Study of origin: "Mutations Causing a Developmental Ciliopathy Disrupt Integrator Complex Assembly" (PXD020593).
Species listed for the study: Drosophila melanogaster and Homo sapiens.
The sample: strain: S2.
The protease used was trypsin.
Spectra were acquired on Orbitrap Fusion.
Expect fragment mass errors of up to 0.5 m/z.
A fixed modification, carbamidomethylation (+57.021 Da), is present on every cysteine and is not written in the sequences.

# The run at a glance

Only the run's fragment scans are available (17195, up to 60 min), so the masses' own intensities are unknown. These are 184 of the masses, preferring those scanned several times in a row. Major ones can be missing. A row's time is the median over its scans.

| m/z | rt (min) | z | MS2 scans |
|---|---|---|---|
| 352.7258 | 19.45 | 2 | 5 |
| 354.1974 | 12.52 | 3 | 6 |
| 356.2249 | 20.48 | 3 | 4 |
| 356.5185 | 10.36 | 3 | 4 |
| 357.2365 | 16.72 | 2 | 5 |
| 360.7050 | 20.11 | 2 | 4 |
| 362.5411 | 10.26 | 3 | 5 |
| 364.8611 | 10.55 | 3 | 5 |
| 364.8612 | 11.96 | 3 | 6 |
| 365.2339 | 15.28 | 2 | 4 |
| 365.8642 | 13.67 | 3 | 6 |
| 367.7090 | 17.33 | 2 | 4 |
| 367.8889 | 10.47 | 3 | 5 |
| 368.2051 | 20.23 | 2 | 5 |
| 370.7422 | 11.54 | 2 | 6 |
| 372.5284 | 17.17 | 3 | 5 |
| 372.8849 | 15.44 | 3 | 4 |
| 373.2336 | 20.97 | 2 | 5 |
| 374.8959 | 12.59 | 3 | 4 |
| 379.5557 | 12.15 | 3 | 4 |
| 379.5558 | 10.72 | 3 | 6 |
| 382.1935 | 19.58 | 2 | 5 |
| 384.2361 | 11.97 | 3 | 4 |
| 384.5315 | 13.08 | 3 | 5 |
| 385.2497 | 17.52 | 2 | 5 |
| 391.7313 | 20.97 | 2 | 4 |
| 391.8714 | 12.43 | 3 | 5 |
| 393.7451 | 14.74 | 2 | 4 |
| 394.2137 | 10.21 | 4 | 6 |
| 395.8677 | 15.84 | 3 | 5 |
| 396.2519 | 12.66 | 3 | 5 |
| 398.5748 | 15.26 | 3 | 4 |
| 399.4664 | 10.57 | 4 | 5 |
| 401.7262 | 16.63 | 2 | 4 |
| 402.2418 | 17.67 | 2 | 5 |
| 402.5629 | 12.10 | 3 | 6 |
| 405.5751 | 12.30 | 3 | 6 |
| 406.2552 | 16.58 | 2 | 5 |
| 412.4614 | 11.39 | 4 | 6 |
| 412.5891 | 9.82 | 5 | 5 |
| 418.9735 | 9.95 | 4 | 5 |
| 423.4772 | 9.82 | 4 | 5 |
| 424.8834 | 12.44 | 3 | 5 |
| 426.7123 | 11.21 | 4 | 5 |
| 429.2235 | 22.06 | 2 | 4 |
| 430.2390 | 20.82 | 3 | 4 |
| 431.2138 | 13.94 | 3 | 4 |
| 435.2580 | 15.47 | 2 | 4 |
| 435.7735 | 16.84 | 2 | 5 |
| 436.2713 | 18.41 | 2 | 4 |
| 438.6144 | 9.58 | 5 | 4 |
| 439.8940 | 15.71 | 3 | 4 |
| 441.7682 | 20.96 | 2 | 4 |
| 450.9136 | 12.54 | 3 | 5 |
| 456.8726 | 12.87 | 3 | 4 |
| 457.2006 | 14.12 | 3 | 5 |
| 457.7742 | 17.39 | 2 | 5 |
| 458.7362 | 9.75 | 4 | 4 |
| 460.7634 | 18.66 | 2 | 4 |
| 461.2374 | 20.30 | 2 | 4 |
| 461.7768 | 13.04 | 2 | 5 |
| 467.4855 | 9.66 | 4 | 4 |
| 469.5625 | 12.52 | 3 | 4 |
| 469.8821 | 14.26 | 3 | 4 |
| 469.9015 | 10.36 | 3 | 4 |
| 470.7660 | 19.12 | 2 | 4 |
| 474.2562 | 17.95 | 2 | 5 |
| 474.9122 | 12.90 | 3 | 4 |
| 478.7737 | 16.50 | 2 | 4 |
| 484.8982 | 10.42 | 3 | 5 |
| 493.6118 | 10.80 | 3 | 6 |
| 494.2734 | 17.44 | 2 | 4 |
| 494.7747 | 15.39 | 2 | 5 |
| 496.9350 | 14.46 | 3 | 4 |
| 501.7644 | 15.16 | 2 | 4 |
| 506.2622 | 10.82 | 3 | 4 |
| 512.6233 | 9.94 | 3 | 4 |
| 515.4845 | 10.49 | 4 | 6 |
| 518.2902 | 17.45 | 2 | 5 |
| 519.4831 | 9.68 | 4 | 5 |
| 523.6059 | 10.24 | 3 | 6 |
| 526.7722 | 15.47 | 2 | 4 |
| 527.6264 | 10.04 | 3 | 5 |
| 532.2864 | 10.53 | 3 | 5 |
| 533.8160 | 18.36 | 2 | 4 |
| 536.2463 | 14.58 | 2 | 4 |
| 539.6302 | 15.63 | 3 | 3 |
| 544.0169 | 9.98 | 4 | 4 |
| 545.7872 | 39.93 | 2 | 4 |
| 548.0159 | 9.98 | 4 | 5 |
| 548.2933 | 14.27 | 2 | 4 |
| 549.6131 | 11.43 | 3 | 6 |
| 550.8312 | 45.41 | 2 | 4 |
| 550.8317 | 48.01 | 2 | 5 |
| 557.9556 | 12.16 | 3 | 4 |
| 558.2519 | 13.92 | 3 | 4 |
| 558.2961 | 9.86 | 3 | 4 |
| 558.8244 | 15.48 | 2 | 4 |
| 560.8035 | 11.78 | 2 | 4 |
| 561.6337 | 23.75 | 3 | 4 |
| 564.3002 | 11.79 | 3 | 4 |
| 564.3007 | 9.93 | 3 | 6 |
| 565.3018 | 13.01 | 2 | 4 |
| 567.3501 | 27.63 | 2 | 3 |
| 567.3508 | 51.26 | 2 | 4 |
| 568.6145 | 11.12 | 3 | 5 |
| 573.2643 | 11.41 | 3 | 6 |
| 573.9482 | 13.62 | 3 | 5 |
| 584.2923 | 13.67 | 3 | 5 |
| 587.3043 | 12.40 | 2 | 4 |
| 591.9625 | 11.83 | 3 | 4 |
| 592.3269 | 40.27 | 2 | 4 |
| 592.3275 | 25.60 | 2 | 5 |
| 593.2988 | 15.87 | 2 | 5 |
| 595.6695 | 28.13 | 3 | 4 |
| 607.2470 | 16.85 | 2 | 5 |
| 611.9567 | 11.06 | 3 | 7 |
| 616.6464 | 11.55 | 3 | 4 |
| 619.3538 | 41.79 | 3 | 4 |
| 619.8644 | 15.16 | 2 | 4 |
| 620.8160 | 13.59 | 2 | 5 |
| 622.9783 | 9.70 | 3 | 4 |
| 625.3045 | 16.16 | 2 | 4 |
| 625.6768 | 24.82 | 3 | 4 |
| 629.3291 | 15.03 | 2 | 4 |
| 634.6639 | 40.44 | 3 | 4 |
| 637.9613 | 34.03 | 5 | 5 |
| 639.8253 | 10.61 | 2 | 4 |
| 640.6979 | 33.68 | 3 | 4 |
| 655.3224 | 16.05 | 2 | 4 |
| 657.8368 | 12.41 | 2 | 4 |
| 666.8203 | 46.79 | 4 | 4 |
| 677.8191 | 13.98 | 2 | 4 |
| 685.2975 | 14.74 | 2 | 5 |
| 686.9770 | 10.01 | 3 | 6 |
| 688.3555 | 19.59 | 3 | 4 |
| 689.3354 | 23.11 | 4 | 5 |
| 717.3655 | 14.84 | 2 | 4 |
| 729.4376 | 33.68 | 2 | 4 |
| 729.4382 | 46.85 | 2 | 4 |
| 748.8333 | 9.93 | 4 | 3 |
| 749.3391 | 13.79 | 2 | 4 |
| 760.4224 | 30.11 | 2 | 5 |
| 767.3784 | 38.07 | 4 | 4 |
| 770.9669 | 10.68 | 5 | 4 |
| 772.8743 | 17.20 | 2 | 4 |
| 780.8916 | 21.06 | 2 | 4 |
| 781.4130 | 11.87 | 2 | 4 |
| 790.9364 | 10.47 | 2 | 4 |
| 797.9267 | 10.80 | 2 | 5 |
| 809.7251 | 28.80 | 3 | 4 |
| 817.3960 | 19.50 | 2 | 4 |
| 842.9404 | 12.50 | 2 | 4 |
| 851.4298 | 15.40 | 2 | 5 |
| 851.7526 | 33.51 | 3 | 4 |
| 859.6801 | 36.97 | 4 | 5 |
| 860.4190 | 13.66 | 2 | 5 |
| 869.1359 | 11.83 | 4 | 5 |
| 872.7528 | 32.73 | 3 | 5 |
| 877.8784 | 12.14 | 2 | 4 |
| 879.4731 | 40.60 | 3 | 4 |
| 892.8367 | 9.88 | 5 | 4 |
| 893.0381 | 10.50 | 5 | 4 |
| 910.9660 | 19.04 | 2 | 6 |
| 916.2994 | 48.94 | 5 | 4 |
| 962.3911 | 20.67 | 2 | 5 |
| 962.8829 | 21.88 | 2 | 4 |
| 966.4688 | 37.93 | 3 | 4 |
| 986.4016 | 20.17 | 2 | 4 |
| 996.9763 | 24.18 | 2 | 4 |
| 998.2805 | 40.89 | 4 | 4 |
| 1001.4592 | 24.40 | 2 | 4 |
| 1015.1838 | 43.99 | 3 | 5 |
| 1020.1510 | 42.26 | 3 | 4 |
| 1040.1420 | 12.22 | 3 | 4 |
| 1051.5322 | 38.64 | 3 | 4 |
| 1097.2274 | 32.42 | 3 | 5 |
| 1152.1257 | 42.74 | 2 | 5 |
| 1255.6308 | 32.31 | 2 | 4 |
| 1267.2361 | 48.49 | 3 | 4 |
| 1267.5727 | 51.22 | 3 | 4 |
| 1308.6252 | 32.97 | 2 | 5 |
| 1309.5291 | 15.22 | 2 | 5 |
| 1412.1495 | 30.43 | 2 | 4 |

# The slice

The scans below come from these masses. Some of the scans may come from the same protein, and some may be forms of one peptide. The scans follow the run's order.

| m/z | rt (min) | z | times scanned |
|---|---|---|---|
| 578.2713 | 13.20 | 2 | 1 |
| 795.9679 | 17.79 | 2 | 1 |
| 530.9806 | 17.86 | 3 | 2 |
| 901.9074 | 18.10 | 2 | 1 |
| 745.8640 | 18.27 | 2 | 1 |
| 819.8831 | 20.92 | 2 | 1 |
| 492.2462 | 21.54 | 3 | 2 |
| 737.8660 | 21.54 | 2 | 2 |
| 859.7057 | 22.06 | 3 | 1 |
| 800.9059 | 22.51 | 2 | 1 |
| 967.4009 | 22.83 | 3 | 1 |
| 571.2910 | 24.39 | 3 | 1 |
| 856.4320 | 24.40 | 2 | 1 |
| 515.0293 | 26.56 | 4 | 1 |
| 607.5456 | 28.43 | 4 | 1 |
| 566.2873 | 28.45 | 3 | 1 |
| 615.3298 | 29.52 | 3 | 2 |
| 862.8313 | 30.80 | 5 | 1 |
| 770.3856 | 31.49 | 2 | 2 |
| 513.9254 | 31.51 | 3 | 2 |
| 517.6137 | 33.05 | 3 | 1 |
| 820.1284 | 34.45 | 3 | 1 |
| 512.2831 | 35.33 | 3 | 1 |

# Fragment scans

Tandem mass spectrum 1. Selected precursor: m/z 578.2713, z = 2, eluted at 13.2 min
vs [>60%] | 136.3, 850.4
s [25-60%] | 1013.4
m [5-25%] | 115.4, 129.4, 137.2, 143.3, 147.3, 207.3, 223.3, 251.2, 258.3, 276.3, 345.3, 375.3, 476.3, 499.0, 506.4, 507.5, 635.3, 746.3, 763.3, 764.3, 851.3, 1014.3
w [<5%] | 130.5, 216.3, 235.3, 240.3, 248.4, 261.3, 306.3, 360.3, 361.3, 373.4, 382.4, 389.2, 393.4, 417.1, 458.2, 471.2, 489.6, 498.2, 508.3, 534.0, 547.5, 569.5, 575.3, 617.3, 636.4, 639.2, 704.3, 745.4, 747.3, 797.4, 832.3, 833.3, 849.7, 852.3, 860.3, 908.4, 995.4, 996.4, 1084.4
Proposed peptide: AAYSQEMVEK 99%
Source protein: FACT complex subunit Ssrp1 (Ssrp, Q05344)
Matched peaks:
ion	m/z
imm(Y)	136.3
y7	850.4
y8	1013.4
y7 isotope	851.3
y6 or b7-H2O	763.3
y5	635.3
b2	143.3
y8 isotope	1014.3
y8^2+	507.5
y4	506.4
y3	375.3
y2	276.3
y1	147.3
y2-H2O	258.3
y6-NH3	746.3
b3	306.3
y5 isotope	636.4
y5-H2O	617.3
y6-H2O	745.4
y6-NH3 isotope	747.3
b4	393.4

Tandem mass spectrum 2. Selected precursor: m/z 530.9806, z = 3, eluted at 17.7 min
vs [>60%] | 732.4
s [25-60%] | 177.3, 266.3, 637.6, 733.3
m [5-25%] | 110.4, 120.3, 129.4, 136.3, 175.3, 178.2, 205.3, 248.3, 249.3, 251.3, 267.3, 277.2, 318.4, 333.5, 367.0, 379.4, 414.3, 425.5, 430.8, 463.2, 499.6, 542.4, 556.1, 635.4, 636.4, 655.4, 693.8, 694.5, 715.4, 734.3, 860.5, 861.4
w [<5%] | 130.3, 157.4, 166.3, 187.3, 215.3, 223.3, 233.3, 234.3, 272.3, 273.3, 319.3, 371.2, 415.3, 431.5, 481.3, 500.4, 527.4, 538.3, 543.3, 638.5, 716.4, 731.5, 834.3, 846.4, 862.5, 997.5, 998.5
Proposed peptide: GFIYIHKPPLHIR 99%
Source protein: FACT complex subunit Ssrp1 (Ssrp, Q05344)
Matched peaks:
ion	m/z
y6	732.4
y6 isotope	733.3
a2	177.3
y10^2+	637.6
y8^2+	499.6
y6^2+	367.0
imm(F)	120.3
y7	860.5
y3	425.5
imm(H)	110.4
b2	205.3
b3 or y5^2+	318.4
y5	635.4
y7 isotope	861.4
b4-H2O or y11^3+	463.2
y9^2+	556.1
imm(Y)	136.3
y1	175.3
y5 isotope	636.4
y8	997.5
b4	481.3
b9^2+	527.4
y8 isotope	998.5
y4	538.3
b6	731.5

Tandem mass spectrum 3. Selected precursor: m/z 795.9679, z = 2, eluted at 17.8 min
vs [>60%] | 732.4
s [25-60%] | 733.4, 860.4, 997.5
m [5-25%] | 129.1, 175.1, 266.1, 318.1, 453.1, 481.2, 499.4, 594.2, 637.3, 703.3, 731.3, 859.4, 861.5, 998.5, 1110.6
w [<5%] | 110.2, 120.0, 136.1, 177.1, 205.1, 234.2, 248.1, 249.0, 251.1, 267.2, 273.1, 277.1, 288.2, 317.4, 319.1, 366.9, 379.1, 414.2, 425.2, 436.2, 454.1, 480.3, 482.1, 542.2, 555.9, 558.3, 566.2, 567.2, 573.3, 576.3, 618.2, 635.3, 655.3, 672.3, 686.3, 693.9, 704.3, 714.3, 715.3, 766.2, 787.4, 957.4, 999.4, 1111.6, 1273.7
Same neutral mass as scan 2, in a different charge state and at about the same time. Recurring here: scan 2's y3, y5, y6, y7, y8, y8^2+, y9^2+ and y10^2+.
Proposed peptide: GFIYIHKPPLHIR 99%
Source protein: FACT complex subunit Ssrp1 (Ssrp, Q05344)
Matched peaks:
ion	m/z
y6	732.4
y8	997.5
y7	860.4
y6 isotope	733.4
b3	318.1
b7	859.4
b4	481.2
b6	731.3
y8 isotope	998.5
y7 isotope	861.5
y9	1110.6
a6	703.3
y8^2+	499.4
y10^2+	637.3
a4	453.1
y1	175.1
b5	594.2
y6-NH3	715.3
b2	205.1
y5	635.3
y9 isotope	1111.6
y9^2+	555.9
imm(Y)	136.1
a5	566.2
y11^2+	693.9
b4 isotope	482.1
y5-NH3	618.2
y10	1273.7
a2	177.1
y2	288.2
b5-H2O	576.3
y3	425.2

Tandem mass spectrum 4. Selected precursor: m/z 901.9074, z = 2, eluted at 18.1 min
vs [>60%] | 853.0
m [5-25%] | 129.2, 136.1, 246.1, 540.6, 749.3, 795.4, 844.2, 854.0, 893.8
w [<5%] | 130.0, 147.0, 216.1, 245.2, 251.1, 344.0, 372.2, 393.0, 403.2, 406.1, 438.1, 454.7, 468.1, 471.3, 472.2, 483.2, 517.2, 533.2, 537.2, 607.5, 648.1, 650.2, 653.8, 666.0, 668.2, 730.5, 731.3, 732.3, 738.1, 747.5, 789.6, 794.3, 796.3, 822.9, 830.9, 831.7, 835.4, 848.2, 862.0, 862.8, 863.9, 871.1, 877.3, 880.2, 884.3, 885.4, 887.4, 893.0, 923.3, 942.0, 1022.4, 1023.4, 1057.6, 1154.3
Compared with scan 1, the neutral mass is about 647.27 Da heavier. The peaks in common include scan 1's b4 and y1. Shifted by that mass: that scan's y2 to 923.3 (y7 here), y3 to 1022.4 (y8 here).
Proposed peptide: AAYSQEMVEKEMCVK 99%
Source protein: FACT complex subunit Ssrp1 (Ssrp, Q05344)
Matched peaks:
ion	m/z
imm(Y)	136.1
y2	246.1
y1	147.0
y8	1022.4
y4	537.2
y7	923.3
y6	794.3
b8	880.2
b4	393.0
b6	650.2
y8 isotope	1023.4
y3	406.1

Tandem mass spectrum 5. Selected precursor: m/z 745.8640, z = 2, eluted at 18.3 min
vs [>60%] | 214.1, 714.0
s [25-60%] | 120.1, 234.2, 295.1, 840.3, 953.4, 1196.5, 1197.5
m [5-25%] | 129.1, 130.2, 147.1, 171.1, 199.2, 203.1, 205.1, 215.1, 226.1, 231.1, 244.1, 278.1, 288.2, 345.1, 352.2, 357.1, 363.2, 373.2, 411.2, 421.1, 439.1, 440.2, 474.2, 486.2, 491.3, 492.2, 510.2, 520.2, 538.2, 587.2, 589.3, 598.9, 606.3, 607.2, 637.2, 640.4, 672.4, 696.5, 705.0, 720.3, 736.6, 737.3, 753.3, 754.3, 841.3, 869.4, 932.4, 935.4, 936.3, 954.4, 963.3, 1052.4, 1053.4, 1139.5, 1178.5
Proposed peptide: FM(+15.99)GSVLSFDKESK 99%
Source protein: FACT complex subunit Ssrp1 (Ssrp, Q05344)
Matched peaks:
ion	m/z
y11	1196.5
y8	953.4
y7	840.3
b2	295.1
y11 isotope	1197.5
y2	234.2
y8 isotope	954.4
y12^2+	672.4
y4	491.3
y9	1052.4
y7 isotope	841.3
y1-H2O	129.1
y6	753.3
y5	606.3
y11^2+	598.9
b5-H2O	520.2
b4	439.1
b3	352.2
y3-H2O	345.1
b4-H2O	421.1
y1	147.1
y3	363.2
y10	1139.5
y4 isotope	492.2
y9 isotope	1053.4
a5	510.2
b7-H2O	720.3
b2-NH3	278.1
y4-NH3	474.2
b5	538.2
y6 isotope	754.3
y11-H2O	1178.5
y8-H2O	935.4
a4	411.2
b4 isotope	440.2
y5-NH3	589.3

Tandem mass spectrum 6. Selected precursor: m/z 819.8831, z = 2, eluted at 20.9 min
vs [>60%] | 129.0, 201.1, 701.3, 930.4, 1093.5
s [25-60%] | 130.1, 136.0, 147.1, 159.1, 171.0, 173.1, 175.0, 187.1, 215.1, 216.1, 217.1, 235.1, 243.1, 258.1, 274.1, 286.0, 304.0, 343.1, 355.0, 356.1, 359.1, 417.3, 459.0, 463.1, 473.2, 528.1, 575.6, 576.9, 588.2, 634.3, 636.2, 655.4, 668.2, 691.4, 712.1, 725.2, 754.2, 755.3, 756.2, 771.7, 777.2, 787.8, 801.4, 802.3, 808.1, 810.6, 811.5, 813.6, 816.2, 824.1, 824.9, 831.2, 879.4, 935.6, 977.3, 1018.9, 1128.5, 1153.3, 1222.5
Proposed peptide: TDSLEYNDINAEVR 99%
Source protein: FACT complex subunit Ssrp1 (Ssrp, Q05344)
Matched peaks:
ion	m/z
y9	1093.5
y6	701.3
y8	930.4
y1	175.0
y10	1222.5
imm(Y)	136.0
b3	304.0
y7	816.2
prec-H2O^2+	810.6
y5	588.2
b5-H2O	528.1
y2	274.1
b3-H2O	286.0
b4	417.3

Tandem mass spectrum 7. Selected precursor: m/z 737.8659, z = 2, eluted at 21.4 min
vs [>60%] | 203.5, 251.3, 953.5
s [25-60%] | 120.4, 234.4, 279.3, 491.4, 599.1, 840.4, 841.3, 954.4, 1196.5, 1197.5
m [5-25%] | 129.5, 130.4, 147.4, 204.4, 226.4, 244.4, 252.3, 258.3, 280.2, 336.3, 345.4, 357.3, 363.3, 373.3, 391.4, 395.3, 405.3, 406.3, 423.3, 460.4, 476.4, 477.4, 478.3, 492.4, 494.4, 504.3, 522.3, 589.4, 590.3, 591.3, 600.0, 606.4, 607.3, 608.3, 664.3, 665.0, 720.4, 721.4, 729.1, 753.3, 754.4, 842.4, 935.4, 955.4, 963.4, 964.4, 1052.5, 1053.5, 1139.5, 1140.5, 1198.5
Relative to scan 5, the neutral mass is about 16.00 Da lighter. Recurring here: that scan's y5, y6, y7, y8, y9, y10, y11 and y11^2+. Moved by the same mass, divided by the ion's charge: scan 5's b2 to 279.3, b3 to 336.3, b4 to 423.3, b5 to 522.3, y12^2+ to 664.3.
Proposed peptide: FMGSVLSFDKESK 99%
Source protein: FACT complex subunit Ssrp1 (Ssrp, Q05344)
Matched peaks:
ion	m/z
a2	251.3
y8	953.5
y7	840.4
y11^2+	599.1
y8 isotope	954.4
y11	1196.5
y11 isotope	1197.5
y7 isotope	841.3
b2	279.3
y4	491.4
b4-H2O	405.3
y9	1052.5
y6	753.3
b3	336.3
a6	607.3
y9 isotope	1053.5
b5-H2O	504.3
y5	606.4
b4	423.3
y8^2+	477.4
y12^2+	664.3
prec-H2O^2+	729.1
y6 isotope	754.4
a5	494.4
y3	363.3
y10	1139.5
y4 isotope	492.4
y10 isotope	1140.5
y8-H2O	935.4
b5	522.3
a4	395.3
b4-H2O isotope	406.3

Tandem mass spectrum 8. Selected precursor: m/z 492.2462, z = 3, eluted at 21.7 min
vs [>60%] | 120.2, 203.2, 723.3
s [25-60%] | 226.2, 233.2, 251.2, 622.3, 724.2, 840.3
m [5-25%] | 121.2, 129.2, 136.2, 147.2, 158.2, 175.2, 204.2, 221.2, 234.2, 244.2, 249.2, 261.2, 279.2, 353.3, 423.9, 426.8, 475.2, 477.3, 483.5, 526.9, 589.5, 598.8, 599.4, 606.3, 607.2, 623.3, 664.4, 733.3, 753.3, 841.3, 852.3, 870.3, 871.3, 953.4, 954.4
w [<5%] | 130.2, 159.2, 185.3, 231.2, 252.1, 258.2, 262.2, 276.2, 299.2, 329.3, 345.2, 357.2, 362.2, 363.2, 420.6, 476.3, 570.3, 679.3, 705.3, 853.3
The same neutral mass as scan 7, at another charge and at about the same time. Shared peaks include scan 7's b2, y5, y6, y7, y8, y8^2+, y11^2+ and y12^2+.
Proposed peptide: FMGSVLSFDKESK 99%
Source protein: FACT complex subunit Ssrp1 (Ssrp, Q05344)
Matched peaks:
ion	m/z
imm(F)	120.2
a2	251.2
y7	840.3
y8	953.4
y11^2+	598.8
y7 isotope	841.3
y6	753.3
y8^2+	477.3
y12^2+	664.4
y8 isotope	954.4
y5	606.3
y9^2+	526.9
b2	279.2
y1	147.2
y7^2+	420.6
y10^2+	570.3

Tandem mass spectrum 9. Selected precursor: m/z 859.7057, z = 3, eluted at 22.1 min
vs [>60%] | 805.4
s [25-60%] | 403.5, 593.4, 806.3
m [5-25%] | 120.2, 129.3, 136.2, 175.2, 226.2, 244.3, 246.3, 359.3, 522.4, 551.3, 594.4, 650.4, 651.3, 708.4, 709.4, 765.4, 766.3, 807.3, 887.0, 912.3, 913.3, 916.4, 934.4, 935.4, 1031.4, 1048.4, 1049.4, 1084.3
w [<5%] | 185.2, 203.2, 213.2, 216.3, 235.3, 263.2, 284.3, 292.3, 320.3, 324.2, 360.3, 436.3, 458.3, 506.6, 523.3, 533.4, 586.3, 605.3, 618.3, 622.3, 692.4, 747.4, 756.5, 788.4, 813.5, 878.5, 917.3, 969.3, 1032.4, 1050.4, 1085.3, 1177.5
Proposed peptide: SGYKDVDFGDSDNENEPDAYLAR 99%
Source protein: FACT complex subunit Ssrp1 (Ssrp, Q05344)
Matched peaks:
ion	m/z
y7	805.4
y7 isotope	806.3
y5	593.4
y7^2+	403.5
b7 or b14^2+	765.4
y9	1048.4
y3	359.3
y4	522.4
y8	934.4
y9 isotope	1049.4
b6	650.4
y2	246.3
y6	708.4
imm(Y)	136.2
y1	175.2
b8	912.3
y5 isotope	594.4
imm(F)	120.2
b5	551.3
b16^2+	887.0
b8 isotope	913.3
b6 isotope	651.3
y6 isotope	709.4
y4 isotope	523.3
y3 isotope	360.3
b5-H2O	533.4
b9	969.3
y10	1177.5
b11^2+	586.3
b4	436.3

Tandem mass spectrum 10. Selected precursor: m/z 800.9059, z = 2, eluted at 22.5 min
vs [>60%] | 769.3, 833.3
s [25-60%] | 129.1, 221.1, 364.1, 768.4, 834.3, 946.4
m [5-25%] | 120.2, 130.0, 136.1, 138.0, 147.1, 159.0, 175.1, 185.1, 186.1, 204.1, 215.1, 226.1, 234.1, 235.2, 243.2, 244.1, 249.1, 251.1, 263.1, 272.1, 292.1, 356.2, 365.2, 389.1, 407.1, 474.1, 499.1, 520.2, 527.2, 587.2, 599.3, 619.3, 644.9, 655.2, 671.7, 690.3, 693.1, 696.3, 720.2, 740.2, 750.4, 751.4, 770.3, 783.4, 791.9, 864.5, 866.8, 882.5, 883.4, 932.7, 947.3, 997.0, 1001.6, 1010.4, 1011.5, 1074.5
Proposed peptide: TFDYKIPM(+15.99)DSVLR 99%
Source protein: FACT complex subunit Ssrp1 (Ssrp, Q05344)
Matched peaks:
ion	m/z
y7	833.3
b6	768.4
b3	364.1
y7 isotope	834.3
a2	221.1
y8	946.4
y4	474.1
imm(Y)	136.1
y8 isotope	947.3
y9	1074.5
prec-H2O^2+	791.9
b6-H2O or y12^2+	750.4
b2	249.1
a4	499.1
b5	655.2
y1	175.1
b4	527.2
y10^2+	619.3
imm(F)	120.2
b3 isotope	365.2

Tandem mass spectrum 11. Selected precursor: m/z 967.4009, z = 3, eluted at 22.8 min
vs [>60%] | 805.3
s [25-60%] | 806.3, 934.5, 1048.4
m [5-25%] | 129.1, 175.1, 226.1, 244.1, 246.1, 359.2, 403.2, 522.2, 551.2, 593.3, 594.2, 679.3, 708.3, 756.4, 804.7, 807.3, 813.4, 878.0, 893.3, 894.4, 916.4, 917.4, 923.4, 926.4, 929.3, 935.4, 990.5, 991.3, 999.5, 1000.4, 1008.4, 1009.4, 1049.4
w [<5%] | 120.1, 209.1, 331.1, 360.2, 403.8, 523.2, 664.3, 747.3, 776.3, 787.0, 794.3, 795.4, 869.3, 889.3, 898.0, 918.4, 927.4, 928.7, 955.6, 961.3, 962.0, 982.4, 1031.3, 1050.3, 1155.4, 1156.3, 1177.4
Relative to scan 9, the neutral mass is about 323.09 Da heavier. The peaks in common include scan 9's y3, y4, y5, y6, y7, y7^2+, y8 and y10.
Proposed peptide: DKSGYKDVDFGDS(+79.97)DNENEPDAYLAR 95%
Source protein: FACT complex subunit Ssrp1 (Ssrp, Q05344)
Matched peaks:
ion	m/z
y7	805.3
y7 isotope	806.3
y8	934.5
y9 or b18^2+	1048.4
y5	593.3
y8 isotope	935.4
y3	359.2
y24^3+	929.3
b2-H2O	226.1
b18-H3PO4^2+	999.5
b2	244.1
y2	246.1
y4	522.2
y7^2+	403.2
b9	1008.4
b16-H3PO4^2+	878.0
y6	708.3
y1	175.1
b8	893.3
y8-NH3	917.4
b9-H2O	990.5
y5 isotope	594.2
b15-H3PO4^2+	813.4
b6	679.3
y8-H2O	916.4
b8 isotope	894.4
b14-H3PO4^2+	756.4
b9 isotope	1009.4
b5	551.2
b10	1155.4
imm(F)	120.1
y10	1177.4
y4 isotope	523.2
y16-H3PO4^2+	898.0
y8-NH3 isotope	918.4
b7-H2O	776.3
b3	331.1
y3 isotope	360.2
b12^2+	664.3
b10 isotope	1156.3
b7	794.3
y17-H3PO4^2+	955.6

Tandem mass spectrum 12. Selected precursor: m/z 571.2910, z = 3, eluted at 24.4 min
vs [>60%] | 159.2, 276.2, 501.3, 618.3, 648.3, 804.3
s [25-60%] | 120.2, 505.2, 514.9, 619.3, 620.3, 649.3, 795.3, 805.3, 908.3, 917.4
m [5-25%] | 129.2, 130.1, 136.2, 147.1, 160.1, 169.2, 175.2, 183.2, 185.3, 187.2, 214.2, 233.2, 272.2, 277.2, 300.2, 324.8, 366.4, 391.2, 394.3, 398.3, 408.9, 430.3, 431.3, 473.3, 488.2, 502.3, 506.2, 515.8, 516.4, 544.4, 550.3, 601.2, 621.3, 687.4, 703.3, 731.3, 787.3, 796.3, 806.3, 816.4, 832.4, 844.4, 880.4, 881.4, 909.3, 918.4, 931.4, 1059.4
Proposed peptide: RATTAFM(+15.99)LWLNDTR 99%
Source protein: FACT complex subunit Ssrp1 (Ssrp, Q05344)
Matched peaks:
ion	m/z
y2	276.2
b6	648.3
y5	618.3
imm(W)	159.2
y6	804.3
b5	501.3
imm(F)	120.2
b7	795.3
b6 isotope	649.3
y4	505.2
b8	908.3
y7	917.4
y6 isotope	805.3
y5 isotope	619.3
y7 isotope	918.4
b7 isotope	796.3
b7^2+	398.3
b8 isotope	909.3
b5 isotope	502.3
y1	175.2
b6^2+	324.8
a1	129.2
y4 isotope	506.2
a5	473.3
y3	391.2
y4-NH3	488.2
b4	430.3
y5-NH3	601.2
y6-NH3	787.3

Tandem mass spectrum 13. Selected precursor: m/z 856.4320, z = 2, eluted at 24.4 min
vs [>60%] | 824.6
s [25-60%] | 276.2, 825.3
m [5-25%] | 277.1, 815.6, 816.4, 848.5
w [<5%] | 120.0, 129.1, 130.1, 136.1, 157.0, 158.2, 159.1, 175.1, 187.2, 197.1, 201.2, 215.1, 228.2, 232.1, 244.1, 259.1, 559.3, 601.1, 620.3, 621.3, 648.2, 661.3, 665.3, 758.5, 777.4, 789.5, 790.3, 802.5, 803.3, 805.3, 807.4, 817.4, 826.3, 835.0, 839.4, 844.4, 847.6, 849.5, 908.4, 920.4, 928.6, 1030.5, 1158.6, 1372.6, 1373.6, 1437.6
Proposed peptide: RATTAFM(+15.99)LWLNDTR 90%
Source protein: FACT complex subunit Ssrp1 (Ssrp, Q05344)
Matched peaks:
ion	m/z
y2	276.2
prec-H2O^2+	847.6
y1	175.1
a6	620.3
a1	129.1
imm(W)	159.1

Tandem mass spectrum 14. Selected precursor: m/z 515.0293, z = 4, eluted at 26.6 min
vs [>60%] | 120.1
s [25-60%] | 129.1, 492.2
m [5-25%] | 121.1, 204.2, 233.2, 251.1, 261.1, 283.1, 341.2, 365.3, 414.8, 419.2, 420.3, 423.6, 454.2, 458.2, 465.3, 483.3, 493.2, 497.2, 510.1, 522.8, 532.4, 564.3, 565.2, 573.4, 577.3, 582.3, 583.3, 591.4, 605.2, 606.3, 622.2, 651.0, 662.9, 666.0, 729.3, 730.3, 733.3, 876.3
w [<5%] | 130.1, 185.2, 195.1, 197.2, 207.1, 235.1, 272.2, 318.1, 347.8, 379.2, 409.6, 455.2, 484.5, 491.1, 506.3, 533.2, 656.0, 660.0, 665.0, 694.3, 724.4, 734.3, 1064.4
Proposed peptide: GRYDIKIFSTFFQLHGK 99%
Source protein: FACT complex subunit Ssrp1 (Ssrp, Q05344)
Matched peaks:
ion	m/z
imm(F)	120.1
b4	492.2
y1-H2O	129.1
y6	729.3
y5	582.3
b5	605.2
y3	341.2
y4	454.2
b4 isotope	493.2
b6	733.3
y5-NH3	565.2
y2	204.2
y6 isotope	730.3
b10^2+	591.4
a5	577.3
y7	876.3
y11^2+	662.9
y5 isotope	583.3
y5-H2O	564.3
b8^2+	497.2
y4 isotope	455.2
b6 isotope	734.3
b11^2+	665.0

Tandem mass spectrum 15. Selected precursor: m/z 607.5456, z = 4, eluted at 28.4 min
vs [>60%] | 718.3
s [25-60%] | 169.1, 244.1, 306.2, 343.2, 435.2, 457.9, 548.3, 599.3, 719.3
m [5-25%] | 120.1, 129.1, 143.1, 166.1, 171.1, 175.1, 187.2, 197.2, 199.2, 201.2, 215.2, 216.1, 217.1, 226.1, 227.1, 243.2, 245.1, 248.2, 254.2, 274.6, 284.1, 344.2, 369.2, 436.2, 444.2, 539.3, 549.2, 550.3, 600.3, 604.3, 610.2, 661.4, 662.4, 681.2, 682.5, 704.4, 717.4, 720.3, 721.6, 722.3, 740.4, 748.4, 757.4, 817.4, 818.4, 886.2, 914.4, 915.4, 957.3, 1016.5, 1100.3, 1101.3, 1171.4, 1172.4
Proposed peptide: NEVTLEFHQNDDAPVGLLEMR 99%
Source protein: FACT complex subunit Ssrp1 (Ssrp, Q05344)
Matched peaks:
ion	m/z
y6	718.3
y4	548.3
y11-H2O^2+	599.3
y6 isotope	719.3
b2	244.1
y3	435.2
y2	306.2
y8^2+	457.9
b3	343.2
y7	817.4
a2	216.1
b13^2+	757.4
y5	661.4
y8	914.4
y4 isotope	549.2
b2-H2O	226.1
y7 isotope	818.4
y1	175.1
b12^2+	722.3
y8 isotope	915.4
y3 isotope	436.2
b4	444.2
imm(F)	120.1
b13-H2O^2+	748.4
y4^2+	274.6
y5 isotope	662.4
b5-H2O	539.3

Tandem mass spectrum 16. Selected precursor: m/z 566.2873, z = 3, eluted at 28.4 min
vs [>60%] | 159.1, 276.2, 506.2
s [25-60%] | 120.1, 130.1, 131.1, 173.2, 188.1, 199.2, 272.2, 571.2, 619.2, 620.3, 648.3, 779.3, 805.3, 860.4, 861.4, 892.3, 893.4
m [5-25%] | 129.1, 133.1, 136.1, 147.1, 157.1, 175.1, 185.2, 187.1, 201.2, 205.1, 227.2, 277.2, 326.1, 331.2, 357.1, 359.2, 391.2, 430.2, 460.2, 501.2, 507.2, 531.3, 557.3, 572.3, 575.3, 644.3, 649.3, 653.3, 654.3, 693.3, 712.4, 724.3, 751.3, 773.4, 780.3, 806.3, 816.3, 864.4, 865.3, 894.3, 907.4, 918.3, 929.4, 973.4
Relative to scan 12, the neutral mass is about 15.01 Da lighter. Shared peaks include that scan's b4, b5, b6, y1, y2 and y3.
Proposed peptide: RATTAFMLWLN(+0.98)DTR 98%
Source protein: FACT complex subunit Ssrp1 (Ssrp, Q05344)
Matched peaks:
ion	m/z
imm(W)	159.1
y2	276.2
y4	506.2
imm(F)	120.1
b6	648.3
b7	779.3
y5	619.2
b8	892.3
y6	805.3
y1	175.1
b7 isotope	780.3
b6 isotope	649.3
y4 isotope	507.2
a1	129.1
y3	391.2
b5	501.2
b4	430.2
y7^2+	460.2
y1-H2O	157.1
y7	918.3

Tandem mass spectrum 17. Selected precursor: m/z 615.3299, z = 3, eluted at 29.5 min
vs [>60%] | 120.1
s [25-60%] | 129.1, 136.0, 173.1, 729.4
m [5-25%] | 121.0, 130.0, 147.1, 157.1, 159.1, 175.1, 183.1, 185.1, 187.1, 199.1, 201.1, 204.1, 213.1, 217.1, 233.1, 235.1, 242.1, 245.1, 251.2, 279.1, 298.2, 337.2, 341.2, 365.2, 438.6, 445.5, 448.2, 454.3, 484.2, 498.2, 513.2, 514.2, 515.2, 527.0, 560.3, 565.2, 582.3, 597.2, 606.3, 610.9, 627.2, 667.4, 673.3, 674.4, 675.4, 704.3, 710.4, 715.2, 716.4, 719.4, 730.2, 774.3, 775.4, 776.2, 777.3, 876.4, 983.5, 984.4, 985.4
Relative to scan 14, this peptide measures about 213.12 Da lighter. The peaks in common include scan 14's y2, y3, y4, y5, y6 and y7. Moved by the same mass: that scan's b4 to 279.1 (b2 here).
Proposed peptide: YDIKIFSTFFQLHGK 99%
Source protein: FACT complex subunit Ssrp1 (Ssrp, Q05344)
Matched peaks:
ion	m/z
imm(F)	120.1
imm(Y)	136.0
y1-H2O	129.1
y6	729.4
y3	341.2
y5	582.3
y6^2+	365.2
y4	454.3
y2-NH3	187.1
y6 isotope	730.2
y2	204.1
b2	279.1
y10^2+	606.3
y1	147.1
y7	876.4

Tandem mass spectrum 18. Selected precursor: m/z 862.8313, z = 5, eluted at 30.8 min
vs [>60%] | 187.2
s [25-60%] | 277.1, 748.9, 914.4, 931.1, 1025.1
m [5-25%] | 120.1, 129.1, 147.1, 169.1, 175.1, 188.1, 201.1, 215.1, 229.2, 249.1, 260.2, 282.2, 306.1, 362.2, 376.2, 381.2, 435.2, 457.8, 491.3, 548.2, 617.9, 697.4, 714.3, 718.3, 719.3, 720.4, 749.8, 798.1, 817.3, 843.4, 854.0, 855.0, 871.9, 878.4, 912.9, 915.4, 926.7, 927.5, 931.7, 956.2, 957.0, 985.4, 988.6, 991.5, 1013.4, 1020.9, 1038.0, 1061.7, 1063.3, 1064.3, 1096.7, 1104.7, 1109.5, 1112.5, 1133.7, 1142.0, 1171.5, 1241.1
Relative to scan 15, this peptide measures about 1882.97 Da heavier. The peaks in common include scan 15's y1, y2, y3, y4, y6, y7, y8 and y8^2+.
Proposed peptide: TIFEVPLSHVSQCVTGKNEVTLEFHQNDDAPVGLLEMR 99%
Source protein: FACT complex subunit Ssrp1 (Ssrp, Q05344)
Matched peaks:
ion	m/z
a2	187.2
y8	914.4
b2	215.1
y6	718.3
y8^2+	457.8
imm(F)	120.1
y6 isotope	719.3
y14^2+	798.1
y2	306.1
y9	985.4
y8 isotope	915.4
b4	491.3
y4	548.2
y7	817.3
y3	435.2
y33^3+	1241.1
y30^3+	1142.0
y1	175.1
b20-H2O^2+	1104.7
b16^2+	878.4
b3	362.2

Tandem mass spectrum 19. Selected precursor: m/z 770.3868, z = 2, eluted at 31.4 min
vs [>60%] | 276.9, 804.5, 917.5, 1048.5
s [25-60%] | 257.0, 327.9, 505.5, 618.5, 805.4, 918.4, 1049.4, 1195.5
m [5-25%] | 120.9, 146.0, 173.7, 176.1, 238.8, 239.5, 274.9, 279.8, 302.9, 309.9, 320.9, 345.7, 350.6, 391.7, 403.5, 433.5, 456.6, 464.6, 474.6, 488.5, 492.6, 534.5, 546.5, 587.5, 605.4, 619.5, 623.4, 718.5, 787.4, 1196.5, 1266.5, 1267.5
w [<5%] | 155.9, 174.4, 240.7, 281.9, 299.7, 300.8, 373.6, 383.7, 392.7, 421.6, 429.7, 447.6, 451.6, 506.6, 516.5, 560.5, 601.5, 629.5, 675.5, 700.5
Against scan 12, the neutral mass is about 172.09 Da lighter. Shared peaks include that scan's y4, y5, y6 and y7. Shifted by that mass: scan 12's b7 to 623.4 (b6 here).
Proposed peptide: ATTAFMLWLNDTR 99%
Source protein: FACT complex subunit Ssrp1 (Ssrp, Q05344)
Matched peaks:
ion	m/z
y6	804.5
y7	917.5
y8	1048.5
y5	618.5
y9	1195.5
y6 isotope	805.4
y4	505.5
y8 isotope	1049.4
y7 isotope	918.4
y9 isotope	1196.5
b6-H2O	605.4
b5-H2O	474.6
y5 isotope	619.5
b5	492.6
y10	1266.5
b7-H2O	718.5
y6-NH3	787.4
b6	623.4
y10 isotope	1267.5
y4 isotope	506.6

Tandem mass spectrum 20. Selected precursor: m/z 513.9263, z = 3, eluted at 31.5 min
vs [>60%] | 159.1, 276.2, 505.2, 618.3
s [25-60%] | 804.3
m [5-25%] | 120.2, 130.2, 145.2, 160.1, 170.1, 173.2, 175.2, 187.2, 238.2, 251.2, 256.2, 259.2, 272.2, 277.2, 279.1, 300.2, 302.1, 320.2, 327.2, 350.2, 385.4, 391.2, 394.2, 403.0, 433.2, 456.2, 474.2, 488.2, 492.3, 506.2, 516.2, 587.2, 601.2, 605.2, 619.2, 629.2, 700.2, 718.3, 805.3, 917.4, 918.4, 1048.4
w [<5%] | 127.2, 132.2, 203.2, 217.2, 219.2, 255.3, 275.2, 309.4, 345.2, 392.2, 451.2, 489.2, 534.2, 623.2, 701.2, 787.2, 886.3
Same neutral mass as scan 19, in a different charge state and at about the same time. The peaks in common include scan 19's b5, b6, y4, y5, y6, y7 and y8.
Proposed peptide: ATTAFMLWLNDTR 99%
Source protein: FACT complex subunit Ssrp1 (Ssrp, Q05344)
Matched peaks:
ion	m/z
y2	276.2
imm(W)	159.1
y5	618.3
y4	505.2
y6	804.3
a2	145.2
b2 or b4^2+	173.2
y5 isotope	619.2
y6 isotope	805.3
y7	917.4
imm(F)	120.2
y4 isotope	506.2
y4-NH3	488.2
b3-H2O	256.2
y3	391.2
b6-H2O	605.2
y1	175.2
y5-NH3	601.2
y8	1048.4
y7 isotope	918.4
b5-H2O	474.2
b4-H2O	327.2
b5	492.3
y2-NH3	259.2
b4	345.2
b6	623.2
y4-NH3 isotope	489.2

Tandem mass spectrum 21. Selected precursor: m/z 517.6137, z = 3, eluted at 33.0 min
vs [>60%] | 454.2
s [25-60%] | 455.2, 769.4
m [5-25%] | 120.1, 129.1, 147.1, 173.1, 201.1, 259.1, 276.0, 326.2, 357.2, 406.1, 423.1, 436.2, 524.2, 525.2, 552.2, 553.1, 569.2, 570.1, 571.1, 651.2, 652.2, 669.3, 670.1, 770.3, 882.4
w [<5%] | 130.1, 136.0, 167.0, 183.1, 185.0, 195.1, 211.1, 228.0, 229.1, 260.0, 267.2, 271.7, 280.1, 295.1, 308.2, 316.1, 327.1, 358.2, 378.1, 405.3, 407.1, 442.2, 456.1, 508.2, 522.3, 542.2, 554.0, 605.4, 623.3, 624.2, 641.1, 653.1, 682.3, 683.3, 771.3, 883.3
Proposed peptide: QM(+15.99)FFVLSLDPPIK 99%
Source protein: FACT complex subunit Ssrp1 (Ssrp, Q05344) (or a close relative)
Matched peaks:
ion	m/z
y4	454.2
y4 isotope	455.2
y7	769.4
b3-NH3	406.1
b4	570.1
b5	669.3
y3	357.2
y7 isotope	770.3
b4-H2O	552.2
y5	569.2
imm(F)	120.1
b5-H2O	651.2
b3	423.1
b4 isotope	571.1
b2	276.0
y8	882.4
b5 isotope	670.1
y1	147.1
y4-H2O	436.2
b3-NH3 isotope	407.1
y6	682.3
y3 isotope	358.2
y8 isotope	883.3

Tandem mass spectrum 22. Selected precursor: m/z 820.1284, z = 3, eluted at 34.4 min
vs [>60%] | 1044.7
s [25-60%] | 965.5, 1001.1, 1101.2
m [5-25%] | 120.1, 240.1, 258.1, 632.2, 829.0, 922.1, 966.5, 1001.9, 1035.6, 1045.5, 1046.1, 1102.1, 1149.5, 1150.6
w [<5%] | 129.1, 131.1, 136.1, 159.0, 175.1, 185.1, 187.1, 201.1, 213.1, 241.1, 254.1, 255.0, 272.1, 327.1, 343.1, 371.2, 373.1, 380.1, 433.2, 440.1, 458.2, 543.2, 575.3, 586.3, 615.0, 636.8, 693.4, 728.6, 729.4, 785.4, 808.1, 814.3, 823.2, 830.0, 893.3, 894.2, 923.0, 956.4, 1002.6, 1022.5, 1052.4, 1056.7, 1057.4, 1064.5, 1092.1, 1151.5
Proposed peptide: ASVISASGESIAIFREIQILTPR 99%
Source protein: FACT complex subunit Ssrp1 (Ssrp, Q05344)
Matched peaks:
ion	m/z
y19^2+	1044.7
y17^2+	965.5
y20^2+	1101.2
y18^2+	1001.1
b3-H2O	240.1
y14^2+	829.0
y19-H2O^2+	1035.6
b3	258.1
imm(F)	120.1
b2	159.0
b4	371.2
b11	1002.6
b5	458.2
y2	272.1
a2	131.1
y11^2+	693.4
y1	175.1

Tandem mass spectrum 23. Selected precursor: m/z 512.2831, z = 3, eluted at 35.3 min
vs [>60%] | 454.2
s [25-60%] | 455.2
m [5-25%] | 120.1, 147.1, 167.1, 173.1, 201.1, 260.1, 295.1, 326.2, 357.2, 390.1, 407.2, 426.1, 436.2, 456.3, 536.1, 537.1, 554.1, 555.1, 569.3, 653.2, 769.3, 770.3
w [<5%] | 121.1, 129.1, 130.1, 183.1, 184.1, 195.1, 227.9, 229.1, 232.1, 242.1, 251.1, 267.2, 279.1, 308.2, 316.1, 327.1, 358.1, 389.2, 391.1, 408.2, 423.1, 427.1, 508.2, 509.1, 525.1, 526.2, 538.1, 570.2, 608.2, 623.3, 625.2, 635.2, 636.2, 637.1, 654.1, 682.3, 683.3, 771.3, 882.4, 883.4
Against scan 21, the neutral mass is about 15.99 Da lighter. Shared peaks include scan 21's y1, y3, y4, y5, y6, y7 and y8. Shifted by that mass: scan 21's b3 to 407.2, b4 to 554.1, b5 to 653.2.
Proposed peptide: QMFFVLSLDPPIK 99%
Source protein: FACT complex subunit Ssrp1 (Ssrp, Q05344) (or a close relative)
Matched peaks:
ion	m/z
y4	454.2
y4 isotope	455.2
imm(F)	120.1
y7	769.3
b3	407.2
y3	357.2
b4	554.1
y2	260.1
b4-H2O	536.1
b3-NH3	390.1
y5	569.3
b5	653.2
y1	147.1
y4-H2O	436.2
y6	682.3
b3 isotope	408.2
y8	882.4
a2	232.1
y3 isotope	358.1
y5 isotope	570.2
y6 isotope	683.3
b3-NH3 isotope	391.1

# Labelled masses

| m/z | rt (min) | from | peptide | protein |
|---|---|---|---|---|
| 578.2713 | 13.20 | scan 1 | AAYSQEMVEK | Ssrp |
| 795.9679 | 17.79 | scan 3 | GFIYIHKPPLHIR | Ssrp |
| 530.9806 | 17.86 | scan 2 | GFIYIHKPPLHIR | Ssrp |
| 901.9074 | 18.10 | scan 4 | AAYSQEMVEKEMCVK | Ssrp |
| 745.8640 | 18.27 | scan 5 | FM(+15.99)GSVLSFDKESK | Ssrp |
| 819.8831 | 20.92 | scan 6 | TDSLEYNDINAEVR | Ssrp |
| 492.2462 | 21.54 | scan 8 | FMGSVLSFDKESK | Ssrp |
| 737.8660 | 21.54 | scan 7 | FMGSVLSFDKESK | Ssrp |
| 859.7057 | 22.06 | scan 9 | SGYKDVDFGDSDNENEPDAYLAR | Ssrp |
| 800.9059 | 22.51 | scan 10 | TFDYKIPM(+15.99)DSVLR | Ssrp |
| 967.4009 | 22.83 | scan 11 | DKSGYKDVDFGDS(+79.97)DNENEPDAYLAR | Ssrp |
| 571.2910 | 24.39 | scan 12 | RATTAFM(+15.99)LWLNDTR | Ssrp |
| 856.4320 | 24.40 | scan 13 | RATTAFM(+15.99)LWLNDTR | Ssrp |
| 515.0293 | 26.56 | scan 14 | GRYDIKIFSTFFQLHGK | Ssrp |
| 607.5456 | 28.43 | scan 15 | NEVTLEFHQNDDAPVGLLEMR | Ssrp |
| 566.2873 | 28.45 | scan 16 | RATTAFMLWLN(+0.98)DTR | Ssrp |
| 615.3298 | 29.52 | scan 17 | YDIKIFSTFFQLHGK | Ssrp |
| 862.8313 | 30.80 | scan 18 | TIFEVPLSHVSQCVTGKNEVTLEFHQNDDAPVGLLEMR | Ssrp |
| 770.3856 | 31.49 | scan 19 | ATTAFMLWLNDTR | Ssrp |
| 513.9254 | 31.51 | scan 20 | ATTAFMLWLNDTR | Ssrp |
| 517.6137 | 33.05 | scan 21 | QM(+15.99)FFVLSLDPPIK | Ssrp (or a close relative) |
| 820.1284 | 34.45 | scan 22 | ASVISASGESIAIFREIQILTPR | Ssrp |
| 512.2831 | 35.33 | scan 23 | QMFFVLSLDPPIK | Ssrp (or a close relative) |

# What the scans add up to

- Scans 1, 2, 3, 4, 5, 6, 7, 8, 9, 10, 11, 12, 13, 14, 15, 16, 17, 18, 19, 20, 21, 22 and 23: 16 peptides of FACT complex subunit Ssrp1 (Ssrp, Q05344). These scans cover residues 2-15, 91-105, 114-164, 189-241, 252-264, 358-370, 431-455 and 557-570 of its 723 residues. 1 of the peptides could also come from a close relative.